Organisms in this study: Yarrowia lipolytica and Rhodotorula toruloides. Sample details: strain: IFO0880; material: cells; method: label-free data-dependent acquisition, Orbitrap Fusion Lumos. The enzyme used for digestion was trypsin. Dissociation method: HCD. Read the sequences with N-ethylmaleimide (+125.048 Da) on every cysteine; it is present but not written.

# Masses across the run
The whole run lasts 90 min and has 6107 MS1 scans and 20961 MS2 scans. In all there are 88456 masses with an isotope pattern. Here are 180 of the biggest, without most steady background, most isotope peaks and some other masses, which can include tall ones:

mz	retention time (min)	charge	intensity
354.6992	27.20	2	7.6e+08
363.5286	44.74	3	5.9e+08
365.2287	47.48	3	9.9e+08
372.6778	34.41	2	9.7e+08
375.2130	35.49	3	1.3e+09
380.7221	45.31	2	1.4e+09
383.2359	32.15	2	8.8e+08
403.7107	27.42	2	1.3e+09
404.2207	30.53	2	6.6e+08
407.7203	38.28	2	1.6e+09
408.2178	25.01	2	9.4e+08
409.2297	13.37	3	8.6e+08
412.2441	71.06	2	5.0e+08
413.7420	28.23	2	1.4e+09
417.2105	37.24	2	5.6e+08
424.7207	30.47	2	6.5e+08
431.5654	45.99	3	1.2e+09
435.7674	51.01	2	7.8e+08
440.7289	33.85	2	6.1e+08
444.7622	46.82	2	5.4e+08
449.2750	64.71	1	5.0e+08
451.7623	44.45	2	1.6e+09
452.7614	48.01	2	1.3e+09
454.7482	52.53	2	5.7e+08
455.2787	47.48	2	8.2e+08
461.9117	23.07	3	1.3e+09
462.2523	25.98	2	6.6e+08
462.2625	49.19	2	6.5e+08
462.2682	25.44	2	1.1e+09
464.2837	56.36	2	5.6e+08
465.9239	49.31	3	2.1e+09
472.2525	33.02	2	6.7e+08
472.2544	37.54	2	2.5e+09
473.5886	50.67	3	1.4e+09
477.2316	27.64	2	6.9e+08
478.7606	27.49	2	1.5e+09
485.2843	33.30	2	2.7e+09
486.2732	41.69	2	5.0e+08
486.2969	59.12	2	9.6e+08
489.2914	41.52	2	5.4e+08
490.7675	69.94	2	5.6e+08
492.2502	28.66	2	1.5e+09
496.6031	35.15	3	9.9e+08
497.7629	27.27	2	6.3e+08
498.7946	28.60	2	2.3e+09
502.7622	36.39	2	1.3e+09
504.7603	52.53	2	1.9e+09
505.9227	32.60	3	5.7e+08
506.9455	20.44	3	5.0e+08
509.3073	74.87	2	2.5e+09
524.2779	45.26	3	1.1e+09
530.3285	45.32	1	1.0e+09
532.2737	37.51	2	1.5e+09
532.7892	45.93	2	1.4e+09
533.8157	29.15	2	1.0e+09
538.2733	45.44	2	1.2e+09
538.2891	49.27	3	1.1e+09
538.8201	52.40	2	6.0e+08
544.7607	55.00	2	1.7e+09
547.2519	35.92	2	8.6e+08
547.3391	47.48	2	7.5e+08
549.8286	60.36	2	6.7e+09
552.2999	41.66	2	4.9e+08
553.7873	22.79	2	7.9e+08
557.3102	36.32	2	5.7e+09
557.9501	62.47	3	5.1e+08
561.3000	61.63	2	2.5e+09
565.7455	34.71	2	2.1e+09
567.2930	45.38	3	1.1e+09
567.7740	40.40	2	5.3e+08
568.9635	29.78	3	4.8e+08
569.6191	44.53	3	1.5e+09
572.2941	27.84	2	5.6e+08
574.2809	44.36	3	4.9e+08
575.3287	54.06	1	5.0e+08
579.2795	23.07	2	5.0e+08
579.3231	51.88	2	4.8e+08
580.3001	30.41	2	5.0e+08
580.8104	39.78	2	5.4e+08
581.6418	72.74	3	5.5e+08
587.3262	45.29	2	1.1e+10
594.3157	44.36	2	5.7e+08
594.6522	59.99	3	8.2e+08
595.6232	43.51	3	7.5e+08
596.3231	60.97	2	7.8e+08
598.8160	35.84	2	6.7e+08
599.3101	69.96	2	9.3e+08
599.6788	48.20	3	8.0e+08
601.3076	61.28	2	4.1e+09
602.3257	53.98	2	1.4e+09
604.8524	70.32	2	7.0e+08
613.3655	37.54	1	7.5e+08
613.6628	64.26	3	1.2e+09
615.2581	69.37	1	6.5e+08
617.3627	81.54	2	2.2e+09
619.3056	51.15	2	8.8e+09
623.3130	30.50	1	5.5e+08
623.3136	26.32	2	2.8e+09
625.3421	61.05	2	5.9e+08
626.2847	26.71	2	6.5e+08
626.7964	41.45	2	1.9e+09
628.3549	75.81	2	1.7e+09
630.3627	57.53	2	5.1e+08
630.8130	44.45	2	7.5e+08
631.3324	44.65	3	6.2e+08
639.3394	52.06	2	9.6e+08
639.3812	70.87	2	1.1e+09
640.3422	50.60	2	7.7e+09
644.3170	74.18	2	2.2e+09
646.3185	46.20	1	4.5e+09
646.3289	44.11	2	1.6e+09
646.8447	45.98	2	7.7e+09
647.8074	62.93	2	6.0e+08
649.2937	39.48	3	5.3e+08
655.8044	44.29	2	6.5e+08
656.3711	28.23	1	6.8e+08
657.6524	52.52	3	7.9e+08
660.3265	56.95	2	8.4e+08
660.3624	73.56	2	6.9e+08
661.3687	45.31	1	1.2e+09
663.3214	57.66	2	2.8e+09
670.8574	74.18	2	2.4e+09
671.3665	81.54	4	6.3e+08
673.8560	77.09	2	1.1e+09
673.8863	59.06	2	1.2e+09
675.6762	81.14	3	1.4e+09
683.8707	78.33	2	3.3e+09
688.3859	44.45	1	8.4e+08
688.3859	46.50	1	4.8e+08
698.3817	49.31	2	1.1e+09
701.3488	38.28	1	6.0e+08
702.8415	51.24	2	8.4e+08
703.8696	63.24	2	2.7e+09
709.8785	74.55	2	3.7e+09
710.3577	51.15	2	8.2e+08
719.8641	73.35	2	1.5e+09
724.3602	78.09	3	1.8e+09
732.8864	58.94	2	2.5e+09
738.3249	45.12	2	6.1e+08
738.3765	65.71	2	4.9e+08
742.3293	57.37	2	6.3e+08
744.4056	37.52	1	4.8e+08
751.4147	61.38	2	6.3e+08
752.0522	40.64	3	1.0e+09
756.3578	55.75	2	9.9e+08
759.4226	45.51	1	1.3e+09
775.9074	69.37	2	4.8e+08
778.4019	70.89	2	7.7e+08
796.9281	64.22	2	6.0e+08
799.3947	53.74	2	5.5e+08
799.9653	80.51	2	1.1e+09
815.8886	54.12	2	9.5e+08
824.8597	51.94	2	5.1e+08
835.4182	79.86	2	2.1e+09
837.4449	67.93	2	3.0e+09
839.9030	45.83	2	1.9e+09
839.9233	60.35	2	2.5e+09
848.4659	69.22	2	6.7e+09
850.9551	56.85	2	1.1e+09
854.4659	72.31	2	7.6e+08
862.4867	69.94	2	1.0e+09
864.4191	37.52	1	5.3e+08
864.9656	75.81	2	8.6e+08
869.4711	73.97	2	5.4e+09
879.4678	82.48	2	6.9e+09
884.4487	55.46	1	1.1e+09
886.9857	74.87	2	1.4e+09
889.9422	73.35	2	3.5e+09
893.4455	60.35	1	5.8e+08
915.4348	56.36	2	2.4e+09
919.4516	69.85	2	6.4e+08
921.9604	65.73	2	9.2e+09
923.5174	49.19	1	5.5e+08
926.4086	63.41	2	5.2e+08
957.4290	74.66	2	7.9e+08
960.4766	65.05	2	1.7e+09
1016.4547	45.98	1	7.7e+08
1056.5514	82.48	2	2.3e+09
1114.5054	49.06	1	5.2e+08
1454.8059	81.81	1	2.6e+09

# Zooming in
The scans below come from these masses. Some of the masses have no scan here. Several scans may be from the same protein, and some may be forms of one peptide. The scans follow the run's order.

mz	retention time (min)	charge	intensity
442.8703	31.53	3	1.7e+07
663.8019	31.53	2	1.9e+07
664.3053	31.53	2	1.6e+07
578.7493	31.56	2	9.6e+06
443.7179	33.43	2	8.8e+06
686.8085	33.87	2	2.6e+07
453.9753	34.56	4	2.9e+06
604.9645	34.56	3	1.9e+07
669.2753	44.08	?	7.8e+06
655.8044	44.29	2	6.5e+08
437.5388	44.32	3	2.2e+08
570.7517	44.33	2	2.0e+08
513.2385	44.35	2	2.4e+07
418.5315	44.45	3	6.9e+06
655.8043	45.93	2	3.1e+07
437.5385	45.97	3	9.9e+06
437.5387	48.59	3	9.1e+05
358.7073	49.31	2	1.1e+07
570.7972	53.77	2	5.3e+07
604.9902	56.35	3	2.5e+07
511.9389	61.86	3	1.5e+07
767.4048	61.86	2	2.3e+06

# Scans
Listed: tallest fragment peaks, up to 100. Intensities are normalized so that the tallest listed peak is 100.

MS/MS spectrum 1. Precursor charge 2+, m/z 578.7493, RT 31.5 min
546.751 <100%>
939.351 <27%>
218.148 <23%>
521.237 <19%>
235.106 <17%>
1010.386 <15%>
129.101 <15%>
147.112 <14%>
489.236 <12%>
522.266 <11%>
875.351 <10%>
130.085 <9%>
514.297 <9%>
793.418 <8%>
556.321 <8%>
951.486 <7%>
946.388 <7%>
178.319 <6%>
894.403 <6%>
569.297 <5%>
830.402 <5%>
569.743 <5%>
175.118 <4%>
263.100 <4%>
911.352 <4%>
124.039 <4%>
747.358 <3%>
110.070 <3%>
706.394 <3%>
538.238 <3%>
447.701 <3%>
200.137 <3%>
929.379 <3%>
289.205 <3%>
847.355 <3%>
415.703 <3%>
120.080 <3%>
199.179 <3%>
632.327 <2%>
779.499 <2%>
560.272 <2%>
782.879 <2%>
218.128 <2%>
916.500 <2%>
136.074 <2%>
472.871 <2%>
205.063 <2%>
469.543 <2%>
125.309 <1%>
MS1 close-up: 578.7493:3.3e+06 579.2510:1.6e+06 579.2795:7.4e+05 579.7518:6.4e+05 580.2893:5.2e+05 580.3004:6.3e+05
Best candidate: DFM[+15.9949]DREEAK
Est. probability: 0.99
Protein: Phosphoglycerate mutase family protein (AAT19DRAFT_9949, A0A2T0A1F5)
Annotation: 120.080 [Imm-F], 129.101 [y1-H2O], 130.085 [y1-NH3], 147.112 [y1], 200.137 [y2-H2O], 218.148 [y2], 235.106 [a2], 263.100 [b2], 415.703 [y7-CH4SO^2+], 447.701 [y7^2+], 489.236 [y8-CH4SO^2+], 521.237 [y8^2+], 546.751 [parent-CH4SO^2+], 569.743 [parent-H2O^2+], 632.327 [y5], 747.358 [y6], 830.402 [y7-CH4SO], 875.351 [b7-CH4SO], 894.403 [y7], 911.352 [a7], 939.351 [b7], 946.388 [b8-CH4SO], 1010.386 [b8]

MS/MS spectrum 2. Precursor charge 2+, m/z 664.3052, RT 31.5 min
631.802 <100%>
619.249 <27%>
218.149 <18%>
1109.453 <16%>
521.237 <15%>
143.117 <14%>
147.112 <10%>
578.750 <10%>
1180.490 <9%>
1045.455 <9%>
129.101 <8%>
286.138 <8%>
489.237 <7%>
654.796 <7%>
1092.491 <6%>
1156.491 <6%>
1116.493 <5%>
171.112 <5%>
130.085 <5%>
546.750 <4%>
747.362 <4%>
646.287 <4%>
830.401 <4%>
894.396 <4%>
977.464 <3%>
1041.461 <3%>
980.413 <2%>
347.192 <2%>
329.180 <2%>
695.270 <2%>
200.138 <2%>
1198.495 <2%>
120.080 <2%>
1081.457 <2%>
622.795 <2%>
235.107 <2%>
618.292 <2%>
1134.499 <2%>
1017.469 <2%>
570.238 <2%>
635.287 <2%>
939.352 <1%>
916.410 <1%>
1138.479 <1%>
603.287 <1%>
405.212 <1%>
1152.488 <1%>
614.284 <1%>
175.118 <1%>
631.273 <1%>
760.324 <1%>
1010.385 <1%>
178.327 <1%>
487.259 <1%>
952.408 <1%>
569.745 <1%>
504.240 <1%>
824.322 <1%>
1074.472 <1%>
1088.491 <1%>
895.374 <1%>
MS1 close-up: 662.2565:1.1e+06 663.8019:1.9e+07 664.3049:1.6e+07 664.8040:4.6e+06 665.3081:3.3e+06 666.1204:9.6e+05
Best candidate: GLDFM[+15.9949]DREEAK as its M+1 isotope
Est. probability: 0.99
Protein: Phosphoglycerate mutase family protein (AAT19DRAFT_9949, A0A2T0A1F5)
Annotation: 120.080 [Imm-F], 129.101 [y1-H2O], 130.085 [y1-NH3], 143.117 [a2], 147.112 [y1], 171.112 [b2], 200.138 [y2-H2O], 218.149 [y2], 286.138 [b3], 329.180 [y3-H2O], 347.192 [y3], 489.237 [y8-CH4SO^2+], 521.237 [y8^2+], 546.750 [y9-CH4SO^2+], 569.745 [y9-H2O^2+], 570.238 [y9-NH3^2+], 578.750 [y9^2+], 603.287 [y10-CH4SO^2+], 631.273 [b6-CH4SO], 631.802 [parent-CH4SO^2+], 635.287 [y10^2+], 654.796 [parent-H2O^2+], 695.270 [b6], 747.362 [y6], 830.401 [y7-CH4SO], 894.396 [y7], 916.410 [b8-CH4SO], 977.464 [y8-CH4SO], 980.413 [b8], 1041.461 [y8], 1045.455 [b9-CH4SO], 1081.457 [a9], 1092.491 [y9-CH4SO], 1109.453 [b9], 1116.493 [b10-CH4SO], 1138.479 [y9-H2O], 1152.488 [a10], 1156.491 [y9], 1180.490 [b10]

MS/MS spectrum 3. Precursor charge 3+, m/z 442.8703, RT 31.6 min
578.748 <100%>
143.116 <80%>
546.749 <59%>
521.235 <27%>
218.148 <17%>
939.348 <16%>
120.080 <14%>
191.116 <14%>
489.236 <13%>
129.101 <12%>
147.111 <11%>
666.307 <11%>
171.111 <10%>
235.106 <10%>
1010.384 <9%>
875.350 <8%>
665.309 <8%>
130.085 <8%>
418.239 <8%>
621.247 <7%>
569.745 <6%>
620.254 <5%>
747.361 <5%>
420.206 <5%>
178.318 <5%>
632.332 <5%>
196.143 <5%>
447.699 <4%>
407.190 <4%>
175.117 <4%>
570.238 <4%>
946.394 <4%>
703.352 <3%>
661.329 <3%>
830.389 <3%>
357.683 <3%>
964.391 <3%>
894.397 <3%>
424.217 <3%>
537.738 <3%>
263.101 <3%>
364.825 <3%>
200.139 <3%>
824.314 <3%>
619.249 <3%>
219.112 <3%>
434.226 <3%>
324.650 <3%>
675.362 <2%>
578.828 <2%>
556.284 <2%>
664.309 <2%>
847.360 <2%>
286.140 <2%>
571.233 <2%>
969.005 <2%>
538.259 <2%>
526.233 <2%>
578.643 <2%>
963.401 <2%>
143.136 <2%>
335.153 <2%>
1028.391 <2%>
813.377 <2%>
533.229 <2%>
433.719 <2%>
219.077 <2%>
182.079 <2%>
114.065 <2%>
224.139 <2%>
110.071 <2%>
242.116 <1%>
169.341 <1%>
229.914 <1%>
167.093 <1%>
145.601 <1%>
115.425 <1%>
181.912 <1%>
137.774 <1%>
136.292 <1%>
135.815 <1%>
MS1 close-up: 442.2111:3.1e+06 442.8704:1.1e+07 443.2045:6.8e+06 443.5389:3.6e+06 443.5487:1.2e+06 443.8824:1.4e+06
Relative to scan 1, the neutral mass is about 170.11 Da heavier. Recurring here: that scan's y1, y2, y5, y6, y7, y7^2+ and y8^2+.
Best candidate: GLDFM[+15.9949]DREEAK
Est. probability: 0.99
Protein: Phosphoglycerate mutase family protein (AAT19DRAFT_9949, A0A2T0A1F5)
Annotation: 120.080 [Imm-F], 129.101 [y1-H2O], 130.085 [y1-NH3], 143.116 [a2], 147.111 [y1], 171.111 [b2], 200.139 [y2-H2O], 218.148 [y2], 235.106 [internal DF-CO], 263.101 [internal DF], 286.140 [b3], 447.699 [y7^2+], 489.236 [y8-CH4SO^2+], 521.235 [y8^2+], 546.749 [y9-CH4SO^2+], 569.745 [y9-H2O^2+], 570.238 [y9-NH3^2+], 578.748 [y9^2+], 632.332 [y5], 747.361 [y6], 894.397 [y7]

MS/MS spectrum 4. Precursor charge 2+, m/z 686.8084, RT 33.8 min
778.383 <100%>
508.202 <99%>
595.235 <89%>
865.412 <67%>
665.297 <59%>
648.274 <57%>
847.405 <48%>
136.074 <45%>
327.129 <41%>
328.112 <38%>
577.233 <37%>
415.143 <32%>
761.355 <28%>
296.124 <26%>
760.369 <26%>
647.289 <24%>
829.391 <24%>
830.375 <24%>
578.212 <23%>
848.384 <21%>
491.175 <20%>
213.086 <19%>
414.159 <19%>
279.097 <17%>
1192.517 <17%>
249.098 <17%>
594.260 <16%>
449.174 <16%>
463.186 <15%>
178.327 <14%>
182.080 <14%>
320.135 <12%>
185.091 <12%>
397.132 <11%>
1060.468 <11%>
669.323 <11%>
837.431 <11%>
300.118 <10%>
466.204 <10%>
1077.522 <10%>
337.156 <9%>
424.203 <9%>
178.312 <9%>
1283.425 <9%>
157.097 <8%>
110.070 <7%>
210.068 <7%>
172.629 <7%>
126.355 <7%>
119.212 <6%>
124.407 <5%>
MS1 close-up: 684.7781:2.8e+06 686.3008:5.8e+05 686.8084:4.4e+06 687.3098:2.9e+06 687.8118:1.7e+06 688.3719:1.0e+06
Best candidate: QHAEQAISPDNY
Est. probability: 0.99
Protein: Phosphoglycerate mutase family protein (AAT19DRAFT_9949, A0A2T0A1F5)
Annotation: 110.070 [Imm-H], 136.074 [Imm-Y], 157.097 [internal SP-CO], 182.080 [y1], 185.091 [internal SP], 213.086 [internal PD], 249.098 [b2-NH3], 279.097 [y2-NH3], 296.124 [y2], 300.118 [internal SPD], 320.135 [b3-NH3], 327.129 [internal PDN], 337.156 [b3], 414.159 [internal SPDN], 424.203 [b8-H2O^2+], 449.174 [b4-NH3], 466.204 [b4], 491.175 [y4-NH3], 508.202 [y4], 577.233 [b5-NH3], 578.212 [y5-NH3], 594.260 [b5], 595.235 [y5], 647.289 [b6-H2O], 648.274 [b6-NH3], 665.297 [b6], 760.369 [b7-H2O], 761.355 [b7-NH3], 778.383 [b7], 847.405 [b8-H2O], 848.384 [b8-NH3], 865.412 [b8], 1060.468 [b10-NH3]

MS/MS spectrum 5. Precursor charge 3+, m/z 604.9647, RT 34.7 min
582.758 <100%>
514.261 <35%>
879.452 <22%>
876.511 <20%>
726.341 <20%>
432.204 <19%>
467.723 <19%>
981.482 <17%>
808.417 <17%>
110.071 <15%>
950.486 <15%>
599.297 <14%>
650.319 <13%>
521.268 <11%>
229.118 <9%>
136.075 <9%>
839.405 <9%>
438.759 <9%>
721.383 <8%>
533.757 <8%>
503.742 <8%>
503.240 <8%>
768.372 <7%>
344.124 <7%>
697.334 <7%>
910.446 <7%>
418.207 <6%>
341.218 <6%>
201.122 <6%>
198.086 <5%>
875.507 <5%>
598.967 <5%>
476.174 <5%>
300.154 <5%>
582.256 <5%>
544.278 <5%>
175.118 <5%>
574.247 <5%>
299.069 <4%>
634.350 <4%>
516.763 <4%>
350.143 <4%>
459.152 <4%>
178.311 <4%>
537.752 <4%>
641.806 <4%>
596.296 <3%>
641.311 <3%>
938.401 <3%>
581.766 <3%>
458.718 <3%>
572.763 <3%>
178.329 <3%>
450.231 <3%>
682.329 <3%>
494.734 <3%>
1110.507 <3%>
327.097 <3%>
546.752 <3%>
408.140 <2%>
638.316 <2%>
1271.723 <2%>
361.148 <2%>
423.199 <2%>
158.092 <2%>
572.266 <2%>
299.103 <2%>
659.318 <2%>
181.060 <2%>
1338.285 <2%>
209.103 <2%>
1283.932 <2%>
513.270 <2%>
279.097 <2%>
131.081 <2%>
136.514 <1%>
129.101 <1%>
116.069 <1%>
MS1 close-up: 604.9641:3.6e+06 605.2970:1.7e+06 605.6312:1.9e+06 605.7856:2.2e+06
Best candidate: REIDPDHAASSLASTSR
Est. probability: 0.99
Protein: 2-(3-amino-3-carboxypropyl)histidine synthase subunit 2 (FGENESH: predicted gene_3.567, A0A0K3CCG8)
Annotation: 110.071 [Imm-H], 158.092 [y1-NH3], 175.118 [y1], 201.122 [internal SL], 209.103 [internal HA], 229.118 [internal ID], 350.143 [internal PDH], 423.199 [b7-H2O^2+], 432.204 [b7^2+], 450.231 [y4], 458.718 [b8-H2O^2+], 467.723 [b8^2+], 494.734 [b9-NH3^2+], 503.240 [b9^2+], 503.742 [b9^2+ isotope], 514.261 [b4], 521.268 [y5], 537.752 [b10-H2O^2+], 544.278 [y11^2+], 546.752 [b10^2+], 581.766 [b11-NH3^2+], 598.967 [parent-H2O^3+], 599.297 [parent-NH3^3+], 634.350 [y6], 641.311 [y13-H2O^2+], 641.806 [y13-NH3^2+], 650.319 [y13^2+], 682.329 [b13^2+], 721.383 [y7], 726.341 [b6], 808.417 [y8], 879.452 [y9], 950.486 [y10]

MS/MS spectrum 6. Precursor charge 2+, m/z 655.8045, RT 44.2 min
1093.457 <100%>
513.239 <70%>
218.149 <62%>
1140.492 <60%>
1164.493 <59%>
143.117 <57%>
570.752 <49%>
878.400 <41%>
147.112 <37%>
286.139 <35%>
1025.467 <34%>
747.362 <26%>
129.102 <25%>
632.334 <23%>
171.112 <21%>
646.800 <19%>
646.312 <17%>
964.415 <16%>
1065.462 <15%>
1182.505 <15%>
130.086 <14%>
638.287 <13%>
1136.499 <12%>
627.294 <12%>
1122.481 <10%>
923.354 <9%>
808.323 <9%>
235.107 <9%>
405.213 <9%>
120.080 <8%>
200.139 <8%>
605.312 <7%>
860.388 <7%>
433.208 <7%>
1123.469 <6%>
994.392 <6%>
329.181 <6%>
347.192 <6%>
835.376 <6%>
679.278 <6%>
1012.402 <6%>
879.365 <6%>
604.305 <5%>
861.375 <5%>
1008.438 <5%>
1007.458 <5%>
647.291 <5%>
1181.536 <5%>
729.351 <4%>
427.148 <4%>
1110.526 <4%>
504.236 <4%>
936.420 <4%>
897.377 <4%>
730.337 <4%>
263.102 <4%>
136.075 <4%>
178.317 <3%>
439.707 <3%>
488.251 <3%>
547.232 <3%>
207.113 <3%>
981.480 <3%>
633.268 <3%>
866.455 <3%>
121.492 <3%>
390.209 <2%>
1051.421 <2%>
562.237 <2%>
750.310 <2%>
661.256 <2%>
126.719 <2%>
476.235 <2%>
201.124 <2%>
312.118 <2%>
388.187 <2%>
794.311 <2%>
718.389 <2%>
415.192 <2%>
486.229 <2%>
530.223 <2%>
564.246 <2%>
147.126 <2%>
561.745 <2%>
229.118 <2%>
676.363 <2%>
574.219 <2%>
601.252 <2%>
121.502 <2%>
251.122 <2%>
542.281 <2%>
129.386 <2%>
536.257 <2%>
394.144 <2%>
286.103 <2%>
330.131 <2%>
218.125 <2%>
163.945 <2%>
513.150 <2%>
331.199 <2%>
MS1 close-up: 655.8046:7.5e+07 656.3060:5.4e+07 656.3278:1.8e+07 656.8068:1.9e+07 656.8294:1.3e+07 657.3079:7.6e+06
Compared with scan 3, this peptide measures about 15.99 Da lighter. The peaks in common include scan 3's b2, b3, y1, y2, y5 and y6. Shifted by that mass, divided by the ion's charge: that scan's y7 to 878.400, y7^2+ to 439.707, y8^2+ to 513.239, y9^2+ to 570.752.
Best candidate: GLDFMDREEAK
Est. probability: 0.99
Protein: Phosphoglycerate mutase family protein (AAT19DRAFT_9949, A0A2T0A1F5)
Annotation: 120.080 [Imm-F], 129.102 [y1-H2O], 130.086 [y1-NH3], 143.117 [a2], 147.112 [y1], 171.112 [b2], 200.139 [y2-H2O], 201.124 [y2-NH3], 218.149 [y2], 229.118 [internal LD], 235.107 [internal DF-CO], 263.102 [internal DF], 286.139 [b3], 312.118 [internal EEA-H2O], 329.181 [y3-H2O], 330.131 [internal EEA], 347.192 [y3], 394.144 [internal DFM], 405.213 [a4], 415.192 [b4-H2O], 433.208 [b4], 439.707 [y7^2+], 476.235 [y4], 486.229 [internal REEA], 504.236 [y8-H2O^2+], 513.239 [y8^2+], 547.232 [b9^2+], 561.745 [y9-H2O^2+], 562.237 [y9-NH3^2+], 564.246 [b5], 570.752 [y9^2+], 627.294 [y10^2+], 632.334 [y5], 646.800 [parent-H2O^2+], 647.291 [parent-NH3^2+], 679.278 [b6], 729.351 [y6-H2O], 730.337 [y6-NH3], 747.362 [y6], 835.376 [b7], 860.388 [y7-H2O], 861.375 [y7-NH3], 878.400 [y7], 936.420 [a8], 964.415 [b8], 1007.458 [y8-H2O], 1008.438 [y8-NH3], 1025.467 [y8], 1065.462 [a9], 1093.457 [b9], 1122.481 [y9-H2O], 1123.469 [y9-NH3], 1136.499 [a10], 1140.492 [y9], 1164.493 [b10]

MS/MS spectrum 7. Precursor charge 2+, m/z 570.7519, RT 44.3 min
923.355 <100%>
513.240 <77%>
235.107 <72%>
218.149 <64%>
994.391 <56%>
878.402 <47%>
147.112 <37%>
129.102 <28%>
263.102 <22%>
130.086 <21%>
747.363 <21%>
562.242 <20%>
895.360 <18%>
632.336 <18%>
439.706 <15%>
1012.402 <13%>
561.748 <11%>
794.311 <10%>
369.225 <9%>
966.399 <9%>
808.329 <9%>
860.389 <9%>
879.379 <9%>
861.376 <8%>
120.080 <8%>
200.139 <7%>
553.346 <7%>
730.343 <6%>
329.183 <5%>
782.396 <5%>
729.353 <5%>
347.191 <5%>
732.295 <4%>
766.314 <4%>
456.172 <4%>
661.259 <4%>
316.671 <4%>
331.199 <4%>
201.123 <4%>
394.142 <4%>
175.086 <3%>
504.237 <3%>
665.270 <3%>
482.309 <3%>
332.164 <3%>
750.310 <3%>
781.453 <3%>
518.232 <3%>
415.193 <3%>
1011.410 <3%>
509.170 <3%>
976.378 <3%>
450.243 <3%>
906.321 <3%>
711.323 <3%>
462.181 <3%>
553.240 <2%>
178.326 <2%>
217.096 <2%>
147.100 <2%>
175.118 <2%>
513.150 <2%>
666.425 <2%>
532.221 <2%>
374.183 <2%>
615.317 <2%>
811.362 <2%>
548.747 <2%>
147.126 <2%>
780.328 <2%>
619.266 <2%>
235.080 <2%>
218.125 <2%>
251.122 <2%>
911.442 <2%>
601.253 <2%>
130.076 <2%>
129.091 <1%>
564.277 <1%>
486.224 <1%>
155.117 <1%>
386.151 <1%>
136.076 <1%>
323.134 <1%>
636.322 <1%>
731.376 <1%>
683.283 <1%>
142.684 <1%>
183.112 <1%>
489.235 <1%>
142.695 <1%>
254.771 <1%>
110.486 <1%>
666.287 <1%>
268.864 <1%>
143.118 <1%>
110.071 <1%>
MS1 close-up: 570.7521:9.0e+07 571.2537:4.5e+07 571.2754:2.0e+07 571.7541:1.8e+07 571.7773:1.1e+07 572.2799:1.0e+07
Against scan 1, the neutral mass is about 15.99 Da lighter. The peaks in common include scan 1's b2, y1, y2, y5 and y6. Moved by the same mass, divided by the ion's charge: scan 1's b7 to 923.355, b8 to 994.391, y7 to 878.402, y7^2+ to 439.706, y8^2+ to 513.240.
Best candidate: DFMDREEAK
Est. probability: 0.99
Protein: Phosphoglycerate mutase family protein (AAT19DRAFT_9949, A0A2T0A1F5)
Annotation: 120.080 [Imm-F], 129.102 [y1-H2O], 130.086 [y1-NH3], 147.112 [y1], 200.139 [y2-H2O], 201.123 [y2-NH3], 218.149 [y2], 235.107 [a2], 263.102 [b2], 316.671 [y5^2+], 329.183 [y3-H2O], 347.191 [y3], 374.183 [y6^2+], 394.142 [b3], 415.193 [internal REE], 439.706 [y7^2+], 462.181 [b7^2+], 504.237 [y8-H2O^2+], 509.170 [b4], 513.240 [y8^2+], 532.221 [internal MDRE], 561.748 [parent-H2O^2+], 562.242 [parent-NH3^2+], 632.336 [y5], 665.270 [b5], 729.353 [y6-H2O], 747.363 [y6], 766.314 [a6], 794.311 [b6], 860.389 [y7-H2O], 861.376 [y7-NH3], 878.402 [y7], 895.360 [a7], 906.321 [b7-NH3], 923.355 [b7], 966.399 [a8], 976.378 [b8-H2O], 994.391 [b8]

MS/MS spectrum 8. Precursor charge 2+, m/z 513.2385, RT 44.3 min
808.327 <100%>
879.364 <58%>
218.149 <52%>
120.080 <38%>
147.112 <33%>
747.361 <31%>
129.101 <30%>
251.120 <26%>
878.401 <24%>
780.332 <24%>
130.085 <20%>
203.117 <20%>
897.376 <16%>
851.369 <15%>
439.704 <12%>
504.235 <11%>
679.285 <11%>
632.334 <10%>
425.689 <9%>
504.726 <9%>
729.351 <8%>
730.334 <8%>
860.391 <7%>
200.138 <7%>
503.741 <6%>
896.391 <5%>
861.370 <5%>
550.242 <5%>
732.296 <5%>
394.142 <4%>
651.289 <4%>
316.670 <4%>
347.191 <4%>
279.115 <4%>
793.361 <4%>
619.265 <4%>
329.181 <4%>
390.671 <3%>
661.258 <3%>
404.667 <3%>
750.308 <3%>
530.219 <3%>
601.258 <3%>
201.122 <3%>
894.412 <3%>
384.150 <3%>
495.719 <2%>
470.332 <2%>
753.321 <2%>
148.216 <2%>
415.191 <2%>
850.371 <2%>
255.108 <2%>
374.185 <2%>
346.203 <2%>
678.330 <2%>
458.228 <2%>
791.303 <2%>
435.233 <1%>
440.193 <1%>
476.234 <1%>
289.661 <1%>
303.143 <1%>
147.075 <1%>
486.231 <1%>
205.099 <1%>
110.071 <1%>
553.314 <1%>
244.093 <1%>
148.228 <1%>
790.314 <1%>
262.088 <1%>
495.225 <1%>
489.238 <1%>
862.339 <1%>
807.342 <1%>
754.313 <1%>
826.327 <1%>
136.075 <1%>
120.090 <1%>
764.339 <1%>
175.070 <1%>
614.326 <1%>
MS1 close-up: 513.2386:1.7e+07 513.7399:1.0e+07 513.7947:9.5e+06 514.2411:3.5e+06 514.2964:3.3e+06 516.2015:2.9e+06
Compared with scan 7, the neutral mass is about 115.03 Da lighter. The two peak together, so the shorter may have broken off the longer in the ion source. Recurring here: scan 7's y2, y3, y5, y5^2+, y6, y6^2+, y7 and y7^2+. Shifted by that mass: that scan's b3 to 279.115 (b2 here), b4 to 394.142 (b3 here), b5 to 550.242 (b4 here), b6 to 679.285 (b5 here), b7 to 808.327 (b6 here).
Best candidate: FMDREEAK
Est. probability: 0.99
Protein: Phosphoglycerate mutase family protein (AAT19DRAFT_9949, A0A2T0A1F5)
Annotation: 120.080 [Imm-F], 129.101 [y1-H2O], 130.085 [y1-NH3], 147.112 [y1], 200.138 [y2-H2O], 201.122 [y2-NH3], 218.149 [y2], 251.120 [a2], 279.115 [b2], 316.670 [y5^2+], 329.181 [y3-H2O], 347.191 [y3], 374.185 [y6^2+], 394.142 [b3], 404.667 [b6^2+], 415.191 [internal REE], 439.704 [y7^2+], 458.228 [y4-H2O], 476.234 [y4], 486.231 [internal REEA], 504.235 [parent-H2O^2+], 504.726 [parent-NH3^2+], 530.219 [internal DREE], 550.242 [b4], 614.326 [y5-H2O], 632.334 [y5], 651.289 [a5], 679.285 [b5], 729.351 [y6-H2O], 730.334 [y6-NH3], 747.361 [y6], 780.332 [a6], 790.314 [b6-H2O], 791.303 [b6-NH3], 808.327 [b6], 851.369 [a7], 860.391 [y7-H2O], 862.339 [b7-NH3], 878.401 [y7], 879.364 [b7]

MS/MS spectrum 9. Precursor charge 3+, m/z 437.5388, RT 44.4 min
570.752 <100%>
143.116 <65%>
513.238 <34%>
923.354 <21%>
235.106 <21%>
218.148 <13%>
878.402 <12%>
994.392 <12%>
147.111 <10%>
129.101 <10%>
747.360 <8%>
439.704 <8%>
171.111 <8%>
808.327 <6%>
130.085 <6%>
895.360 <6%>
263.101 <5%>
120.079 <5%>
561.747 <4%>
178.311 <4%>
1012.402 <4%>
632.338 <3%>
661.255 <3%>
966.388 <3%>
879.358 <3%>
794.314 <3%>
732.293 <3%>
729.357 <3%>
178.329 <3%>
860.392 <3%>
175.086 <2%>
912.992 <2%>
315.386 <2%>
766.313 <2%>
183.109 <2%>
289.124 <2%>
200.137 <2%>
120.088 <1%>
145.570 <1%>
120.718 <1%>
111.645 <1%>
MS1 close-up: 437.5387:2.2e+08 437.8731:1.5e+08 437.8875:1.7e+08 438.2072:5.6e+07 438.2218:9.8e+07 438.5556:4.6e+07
The same neutral mass as scan 6, in a different charge state and at about the same time. Shared peaks include that scan's y1, y2, y5, y6, y7, y7^2+, y8^2+ and y9^2+.
Best candidate: GLDFMDREEAK
Est. probability: 0.99
Protein: Phosphoglycerate mutase family protein (AAT19DRAFT_9949, A0A2T0A1F5)
Annotation: 120.079 [Imm-F], 129.101 [y1-H2O], 130.085 [y1-NH3], 143.116 [a2], 147.111 [y1], 171.111 [b2], 200.137 [y2-H2O], 218.148 [y2], 235.106 [internal DF-CO], 263.101 [internal DF], 439.704 [y7^2+], 513.238 [y8^2+], 561.747 [y9-H2O^2+], 570.752 [y9^2+], 632.338 [y5], 661.255 [b6-H2O], 729.357 [y6-H2O], 747.360 [y6], 860.392 [y7-H2O], 878.402 [y7]

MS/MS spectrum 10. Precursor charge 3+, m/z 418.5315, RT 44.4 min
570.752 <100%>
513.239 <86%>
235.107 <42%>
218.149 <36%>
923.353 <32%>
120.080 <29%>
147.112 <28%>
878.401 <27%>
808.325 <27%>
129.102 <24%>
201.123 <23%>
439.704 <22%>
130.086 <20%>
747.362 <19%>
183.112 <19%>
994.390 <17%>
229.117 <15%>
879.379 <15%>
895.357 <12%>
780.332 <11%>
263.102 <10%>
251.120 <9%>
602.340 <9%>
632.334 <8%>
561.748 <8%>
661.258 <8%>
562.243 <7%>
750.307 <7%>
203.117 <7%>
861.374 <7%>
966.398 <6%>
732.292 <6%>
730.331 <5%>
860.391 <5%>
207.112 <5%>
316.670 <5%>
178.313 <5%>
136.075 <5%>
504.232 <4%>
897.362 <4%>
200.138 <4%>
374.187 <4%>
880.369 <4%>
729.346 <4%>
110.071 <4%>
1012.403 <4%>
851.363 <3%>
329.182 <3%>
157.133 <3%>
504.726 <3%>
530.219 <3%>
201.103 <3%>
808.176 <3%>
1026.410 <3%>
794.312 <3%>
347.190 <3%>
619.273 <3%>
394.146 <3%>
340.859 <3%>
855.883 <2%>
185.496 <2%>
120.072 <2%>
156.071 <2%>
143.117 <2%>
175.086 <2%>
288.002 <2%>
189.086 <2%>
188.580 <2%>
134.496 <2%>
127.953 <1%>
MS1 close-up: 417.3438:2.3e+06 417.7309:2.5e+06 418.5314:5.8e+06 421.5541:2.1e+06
Relative to scan 6, the neutral mass is about 57.02 Da lighter. Recurring here: scan 6's y2, y3, y5, y6, y7, y7^2+, y8^2+ and y9^2+. Moved by the same mass: scan 6's b3 to 229.117 (b2 here).
Best candidate: LDFMDREEAK
Est. probability: 0.99
Protein: Phosphoglycerate mutase family protein (AAT19DRAFT_9949, A0A2T0A1F5)
Annotation: 120.080 [Imm-F], 129.102 [y1-H2O], 130.086 [y1-NH3], 147.112 [y1], 200.138 [y2-H2O], 201.123 [a2], 218.149 [y2], 229.117 [b2], 235.107 [internal DF-CO], 263.102 [internal DF], 316.670 [y5^2+], 329.182 [y3-H2O], 347.190 [y3], 374.187 [y6^2+], 439.704 [y7^2+], 504.232 [y8-H2O^2+], 504.726 [y8-NH3^2+], 513.239 [y8^2+], 530.219 [internal DREE], 561.748 [y9-H2O^2+], 562.243 [y9-NH3^2+], 570.752 [y9^2+], 632.334 [y5], 729.346 [y6-H2O], 730.331 [y6-NH3], 747.362 [y6], 860.391 [y7-H2O], 861.374 [y7-NH3], 878.401 [y7]

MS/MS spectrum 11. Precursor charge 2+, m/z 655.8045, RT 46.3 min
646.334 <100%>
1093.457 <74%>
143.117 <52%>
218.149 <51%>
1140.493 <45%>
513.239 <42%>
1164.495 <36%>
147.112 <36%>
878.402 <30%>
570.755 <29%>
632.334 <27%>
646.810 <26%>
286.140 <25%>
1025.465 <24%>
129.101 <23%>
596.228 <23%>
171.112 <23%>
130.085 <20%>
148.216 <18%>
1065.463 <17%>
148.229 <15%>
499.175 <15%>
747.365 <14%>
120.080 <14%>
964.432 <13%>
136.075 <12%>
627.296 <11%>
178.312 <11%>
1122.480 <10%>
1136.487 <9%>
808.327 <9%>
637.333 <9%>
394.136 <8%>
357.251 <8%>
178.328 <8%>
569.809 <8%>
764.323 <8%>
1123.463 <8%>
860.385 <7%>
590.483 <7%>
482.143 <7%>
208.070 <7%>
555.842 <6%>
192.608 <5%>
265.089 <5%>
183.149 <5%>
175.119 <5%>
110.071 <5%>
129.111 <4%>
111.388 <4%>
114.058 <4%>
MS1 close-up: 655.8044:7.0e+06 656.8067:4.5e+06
The same precursor as scan 6, but 2 min later. The peaks in common include scan 6's y5, y6, y7, y8, y8^2+, y9, y9^2+ and y10^2+.
Best candidate: GLDFMDREEAK
Est. probability: 0.99
Protein: Phosphoglycerate mutase family protein (AAT19DRAFT_9949, A0A2T0A1F5)
Annotation: 120.080 [Imm-F], 129.101 [y1-H2O], 130.085 [y1-NH3], 143.117 [a2], 147.112 [y1], 171.112 [b2], 218.149 [y2], 286.140 [b3], 513.239 [y8^2+], 570.755 [y9^2+], 627.296 [y10^2+], 632.334 [y5], 747.365 [y6], 860.385 [y7-H2O], 878.402 [y7], 964.432 [b8], 1025.465 [y8], 1065.463 [a9], 1093.457 [b9], 1122.480 [y9-H2O], 1123.463 [y9-NH3], 1140.493 [y9], 1164.495 [b10]

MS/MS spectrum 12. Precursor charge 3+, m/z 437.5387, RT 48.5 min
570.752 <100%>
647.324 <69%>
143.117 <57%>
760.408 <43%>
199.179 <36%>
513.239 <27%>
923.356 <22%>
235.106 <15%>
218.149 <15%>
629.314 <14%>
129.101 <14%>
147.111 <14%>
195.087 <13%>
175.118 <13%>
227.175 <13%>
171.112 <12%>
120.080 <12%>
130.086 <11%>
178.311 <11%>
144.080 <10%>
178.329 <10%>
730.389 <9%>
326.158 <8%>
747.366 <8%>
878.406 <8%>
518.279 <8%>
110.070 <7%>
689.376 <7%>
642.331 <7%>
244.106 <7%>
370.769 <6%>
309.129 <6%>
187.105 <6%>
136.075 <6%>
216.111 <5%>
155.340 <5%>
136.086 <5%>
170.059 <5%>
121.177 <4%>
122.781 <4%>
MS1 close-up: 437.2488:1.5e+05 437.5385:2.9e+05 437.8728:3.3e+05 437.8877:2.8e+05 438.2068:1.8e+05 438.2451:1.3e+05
The same neutral mass as scan 6, in a different charge state, but 4 min later. The peaks in common include that scan's b2, y1, y2, y6, y7, y8^2+ and y9^2+.
Best candidate: GLDFMDREEAK
Est. probability: 0.99
Protein: Phosphoglycerate mutase family protein (AAT19DRAFT_9949, A0A2T0A1F5)
Annotation: 120.080 [Imm-F], 129.101 [y1-H2O], 130.086 [y1-NH3], 143.117 [a2], 147.111 [y1], 171.112 [b2], 218.149 [y2], 513.239 [y8^2+], 570.752 [y9^2+], 747.366 [y6], 878.406 [y7]

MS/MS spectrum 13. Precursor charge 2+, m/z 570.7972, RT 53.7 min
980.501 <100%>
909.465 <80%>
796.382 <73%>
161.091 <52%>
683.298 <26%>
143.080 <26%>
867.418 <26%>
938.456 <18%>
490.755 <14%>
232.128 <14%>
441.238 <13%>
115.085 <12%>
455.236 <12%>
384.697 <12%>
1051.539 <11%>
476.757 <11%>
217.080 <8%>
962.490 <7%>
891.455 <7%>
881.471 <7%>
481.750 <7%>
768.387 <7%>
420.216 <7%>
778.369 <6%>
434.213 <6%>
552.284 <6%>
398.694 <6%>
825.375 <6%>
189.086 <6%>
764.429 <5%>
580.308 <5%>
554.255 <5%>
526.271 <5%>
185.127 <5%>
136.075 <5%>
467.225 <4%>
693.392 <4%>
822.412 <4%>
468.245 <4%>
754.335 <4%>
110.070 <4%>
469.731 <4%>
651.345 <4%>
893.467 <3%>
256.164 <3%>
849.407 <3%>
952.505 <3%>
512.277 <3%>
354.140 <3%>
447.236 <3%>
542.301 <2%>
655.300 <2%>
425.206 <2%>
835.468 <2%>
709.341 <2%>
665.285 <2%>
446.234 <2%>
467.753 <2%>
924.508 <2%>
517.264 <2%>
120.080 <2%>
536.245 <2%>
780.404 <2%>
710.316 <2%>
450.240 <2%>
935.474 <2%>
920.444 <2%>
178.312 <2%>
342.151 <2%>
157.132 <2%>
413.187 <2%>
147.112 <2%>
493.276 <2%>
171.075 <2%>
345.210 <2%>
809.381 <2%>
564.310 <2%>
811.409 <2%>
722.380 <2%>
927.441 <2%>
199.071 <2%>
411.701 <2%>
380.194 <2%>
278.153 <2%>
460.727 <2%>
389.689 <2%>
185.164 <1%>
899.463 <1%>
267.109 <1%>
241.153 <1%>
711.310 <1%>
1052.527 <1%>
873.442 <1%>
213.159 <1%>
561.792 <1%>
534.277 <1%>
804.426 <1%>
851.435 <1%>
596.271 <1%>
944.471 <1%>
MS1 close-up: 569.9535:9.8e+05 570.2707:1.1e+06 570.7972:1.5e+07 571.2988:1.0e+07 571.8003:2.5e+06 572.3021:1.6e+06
Best candidate: SELSHELIAAA
Est. probability: 0.98
Protein: Phosphoglycerate mutase family protein (AAT19DRAFT_9949, A0A2T0A1F5)
Annotation: 110.070 [Imm-H], 143.080 [y2-H2O], 157.132 [internal IA-CO], 161.091 [y2], 185.127 [internal IA], 189.086 [a2], 199.071 [b2-H2O], 217.080 [b2], 232.128 [y3], 256.164 [internal IAA], 267.109 [internal HE], 342.151 [b6^2+], 345.210 [y4], 354.140 [internal SHE], 380.194 [internal HEL], 389.689 [b7-H2O^2+], 398.694 [b7^2+], 446.234 [b8-H2O^2+], 455.236 [b8^2+], 467.225 [internal ELSH], 481.750 [b9-H2O^2+], 490.755 [b9^2+], 493.276 [internal HELI], 517.264 [b10-H2O^2+], 526.271 [b10^2+], 536.245 [b5-H2O], 554.255 [b5], 561.792 [parent-H2O^2+], 655.300 [a6], 665.285 [b6-H2O], 683.298 [b6], 768.387 [a7], 778.369 [b7-H2O], 796.382 [b7], 881.471 [a8], 891.455 [b8-H2O], 909.465 [b8], 924.508 [y9], 952.505 [a9], 962.490 [b9-H2O], 980.501 [b9], 1051.539 [b10]

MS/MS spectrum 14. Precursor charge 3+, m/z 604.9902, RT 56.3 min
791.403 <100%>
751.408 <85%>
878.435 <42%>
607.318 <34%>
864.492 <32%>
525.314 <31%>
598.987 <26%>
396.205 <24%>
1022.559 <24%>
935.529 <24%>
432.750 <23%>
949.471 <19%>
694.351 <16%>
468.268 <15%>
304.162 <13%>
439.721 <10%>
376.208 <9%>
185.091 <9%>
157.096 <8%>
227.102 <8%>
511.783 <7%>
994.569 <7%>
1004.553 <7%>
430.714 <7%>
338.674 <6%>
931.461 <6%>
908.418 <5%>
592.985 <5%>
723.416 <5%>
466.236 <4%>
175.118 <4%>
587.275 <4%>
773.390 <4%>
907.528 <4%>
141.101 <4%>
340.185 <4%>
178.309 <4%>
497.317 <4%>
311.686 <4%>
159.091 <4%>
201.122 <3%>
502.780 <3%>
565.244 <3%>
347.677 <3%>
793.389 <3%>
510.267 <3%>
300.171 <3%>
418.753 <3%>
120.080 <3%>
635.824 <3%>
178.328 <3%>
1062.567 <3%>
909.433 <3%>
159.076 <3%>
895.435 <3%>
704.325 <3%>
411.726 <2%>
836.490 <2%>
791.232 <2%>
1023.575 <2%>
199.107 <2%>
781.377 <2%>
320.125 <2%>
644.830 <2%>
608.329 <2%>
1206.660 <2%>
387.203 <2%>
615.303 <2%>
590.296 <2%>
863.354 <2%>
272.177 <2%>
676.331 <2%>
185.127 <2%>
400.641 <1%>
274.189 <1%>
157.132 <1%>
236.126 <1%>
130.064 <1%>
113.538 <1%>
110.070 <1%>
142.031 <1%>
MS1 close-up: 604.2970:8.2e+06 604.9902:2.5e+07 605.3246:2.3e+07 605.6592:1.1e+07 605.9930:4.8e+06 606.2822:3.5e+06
Best candidate: RPSAIPELASPSPSFTR
Est. probability: 0.99
Protein: Vacuolar protein sorting-associated protein 51 homolog (AAT19DRAFT_12479, A0A2T0AGC1)
Annotation: 120.080 [Imm-F], 157.096 [internal PS-CO], 157.132 [internal AI-CO], 159.076 [internal SA], 175.118 [y1], 185.091 [internal PS], 185.127 [internal AI], 199.107 [internal PE-CO], 227.102 [internal PE], 304.162 [y5^2+], 311.686 [b6^2+], 338.674 [y6-H2O^2+], 340.185 [internal IPE], 347.677 [y6^2+], 376.208 [b7^2+], 387.203 [y7-H2O^2+], 396.205 [y7^2+], 430.714 [y8-H2O^2+], 432.750 [b8^2+], 439.721 [y8^2+], 466.236 [y9-H2O^2+], 468.268 [b9^2+], 497.317 [a5], 502.780 [b10-H2O^2+], 510.267 [y4], 511.783 [b10^2+], 525.314 [b5], 590.296 [y5-NH3], 598.987 [parent-H2O^3+], 607.318 [y5], 635.824 [y12-H2O^2+], 644.830 [y12^2+], 694.351 [y6], 723.416 [a7], 751.408 [b7], 773.390 [y7-H2O], 791.403 [y7], 864.492 [b8], 878.435 [y8], 907.528 [a9], 931.461 [y9-H2O], 935.529 [b9], 949.471 [y9], 994.569 [a10], 1004.553 [b10-H2O], 1022.559 [b10]

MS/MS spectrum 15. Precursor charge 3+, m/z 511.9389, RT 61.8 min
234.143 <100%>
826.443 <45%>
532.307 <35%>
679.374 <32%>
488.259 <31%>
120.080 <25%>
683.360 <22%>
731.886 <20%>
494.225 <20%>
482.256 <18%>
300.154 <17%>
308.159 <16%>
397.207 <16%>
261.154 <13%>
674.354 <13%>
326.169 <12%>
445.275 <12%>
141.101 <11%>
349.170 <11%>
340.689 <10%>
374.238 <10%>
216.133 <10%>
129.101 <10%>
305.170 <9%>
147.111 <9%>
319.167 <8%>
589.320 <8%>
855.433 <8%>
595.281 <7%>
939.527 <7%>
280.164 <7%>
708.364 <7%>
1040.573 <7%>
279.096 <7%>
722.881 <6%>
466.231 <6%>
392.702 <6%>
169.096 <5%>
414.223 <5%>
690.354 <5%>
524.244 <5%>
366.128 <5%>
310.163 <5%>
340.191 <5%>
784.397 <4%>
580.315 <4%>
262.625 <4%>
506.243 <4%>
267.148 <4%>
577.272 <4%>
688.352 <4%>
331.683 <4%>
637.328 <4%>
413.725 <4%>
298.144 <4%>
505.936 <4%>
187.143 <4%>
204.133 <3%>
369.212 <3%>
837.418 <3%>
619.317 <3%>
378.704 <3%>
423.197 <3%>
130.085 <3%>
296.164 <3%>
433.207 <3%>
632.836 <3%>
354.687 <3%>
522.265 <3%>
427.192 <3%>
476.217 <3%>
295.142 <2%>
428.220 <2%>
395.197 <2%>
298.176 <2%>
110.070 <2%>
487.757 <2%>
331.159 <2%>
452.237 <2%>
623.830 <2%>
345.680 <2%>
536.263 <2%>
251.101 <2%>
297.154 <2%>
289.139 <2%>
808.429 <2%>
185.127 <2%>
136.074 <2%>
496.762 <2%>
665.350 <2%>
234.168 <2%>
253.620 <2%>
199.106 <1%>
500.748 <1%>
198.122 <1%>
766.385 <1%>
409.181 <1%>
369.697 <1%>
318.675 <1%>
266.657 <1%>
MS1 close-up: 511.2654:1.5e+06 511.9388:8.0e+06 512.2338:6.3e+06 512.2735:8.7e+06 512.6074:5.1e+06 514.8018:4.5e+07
Best candidate: APTSHTIFFSALGGK
Est. probability: 0.99
Protein: Peptide hydrolase (FGENESH: predicted gene_2.477, A0A0K3C9W7)
Annotation: 110.070 [Imm-H], 120.080 [Imm-F], 129.101 [y1-H2O], 130.085 [y1-NH3], 141.101 [a2], 147.111 [y1], 169.096 [b2], 185.127 [internal AL], 199.106 [internal PT], 204.133 [y2], 261.154 [y3], 266.657 [y6^2+], 267.148 [internal FF-CO], 289.139 [b6-H2O^2+], 295.142 [internal FF], 298.144 [b6^2+], 340.191 [y7^2+], 345.680 [b7-H2O^2+], 354.687 [b7^2+], 374.238 [y4], 413.725 [y8^2+], 423.197 [internal PTSH], 427.192 [internal TSHT], 428.220 [b8^2+], 445.275 [y5], 488.259 [y14^3+], 505.936 [parent-H2O^3+], 524.244 [internal PTSHT], 532.307 [y6], 536.263 [b10-H2O^2+], 577.272 [b6-H2O], 580.315 [y11-H2O^2+], 589.320 [y11^2+], 595.281 [b6], 623.830 [y12-H2O^2+], 632.836 [y12^2+], 637.328 [b12^2+], 674.354 [y13-H2O^2+], 679.374 [y7], 683.360 [y13^2+], 690.354 [b7-H2O], 708.364 [b7], 722.881 [y14-H2O^2+], 731.886 [y14^2+], 808.429 [y8-H2O], 826.443 [y8], 837.418 [b8-H2O], 855.433 [b8], 939.527 [y9], 1040.573 [y10]

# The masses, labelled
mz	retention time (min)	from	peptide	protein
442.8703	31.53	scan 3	GLDFM[+15.9949]DREEAK	Phosphoglycerate mutase family protein (A0A2T0A1F5)
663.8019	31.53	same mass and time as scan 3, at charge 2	GLDFM[+15.9949]DREEAK	Phosphoglycerate mutase family protein (A0A2T0A1F5)
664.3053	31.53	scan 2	GLDFM[+15.9949]DREEAK as its M+1 isotope	Phosphoglycerate mutase family protein (A0A2T0A1F5)
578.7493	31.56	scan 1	DFM[+15.9949]DREEAK	Phosphoglycerate mutase family protein (A0A2T0A1F5)
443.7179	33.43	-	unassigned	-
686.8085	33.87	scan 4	QHAEQAISPDNY	Phosphoglycerate mutase family protein (A0A2T0A1F5)
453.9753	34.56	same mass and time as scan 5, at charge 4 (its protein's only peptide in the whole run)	REIDPDHAASSLASTSR	2-(3-amino-3-carboxypropyl)histidine synthase subunit 2 (A0A0K3CCG8) (rests on one peptide)
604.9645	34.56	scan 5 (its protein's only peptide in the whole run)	REIDPDHAASSLASTSR	2-(3-amino-3-carboxypropyl)histidine synthase subunit 2 (A0A0K3CCG8) (rests on one peptide)
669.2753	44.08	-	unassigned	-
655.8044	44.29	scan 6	GLDFMDREEAK	Phosphoglycerate mutase family protein (A0A2T0A1F5)
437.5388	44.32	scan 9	GLDFMDREEAK	Phosphoglycerate mutase family protein (A0A2T0A1F5)
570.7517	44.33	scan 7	DFMDREEAK	Phosphoglycerate mutase family protein (A0A2T0A1F5)
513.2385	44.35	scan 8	FMDREEAK	Phosphoglycerate mutase family protein (A0A2T0A1F5)
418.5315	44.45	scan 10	LDFMDREEAK	Phosphoglycerate mutase family protein (A0A2T0A1F5)
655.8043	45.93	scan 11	GLDFMDREEAK	Phosphoglycerate mutase family protein (A0A2T0A1F5)
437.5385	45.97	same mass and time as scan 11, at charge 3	GLDFMDREEAK	Phosphoglycerate mutase family protein (A0A2T0A1F5)
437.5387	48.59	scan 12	GLDFMDREEAK	Phosphoglycerate mutase family protein (A0A2T0A1F5)
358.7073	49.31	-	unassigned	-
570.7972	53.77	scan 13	SELSHELIAAA	Phosphoglycerate mutase family protein (A0A2T0A1F5)
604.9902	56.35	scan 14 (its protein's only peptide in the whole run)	RPSAIPELASPSPSFTR	Vacuolar protein sorting-associated protein 51 homolog (A0A2T0AGC1) (rests on one peptide)
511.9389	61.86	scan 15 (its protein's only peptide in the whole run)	APTSHTIFFSALGGK	Peptide hydrolase (A0A0K3C9W7) (rests on one peptide)
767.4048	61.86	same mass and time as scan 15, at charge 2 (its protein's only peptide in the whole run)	APTSHTIFFSALGGK	Peptide hydrolase (A0A0K3C9W7) (rests on one peptide)

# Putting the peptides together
- Scans 1, 2, 3, 4, 6, 7, 8, 9, 10, 11, 12 and 13: 6 peptides of Phosphoglycerate mutase family protein (AAT19DRAFT_9949, A0A2T0A1F5). These scans cover residues 24-34, 79-89 and 94-105 of its 105 residues.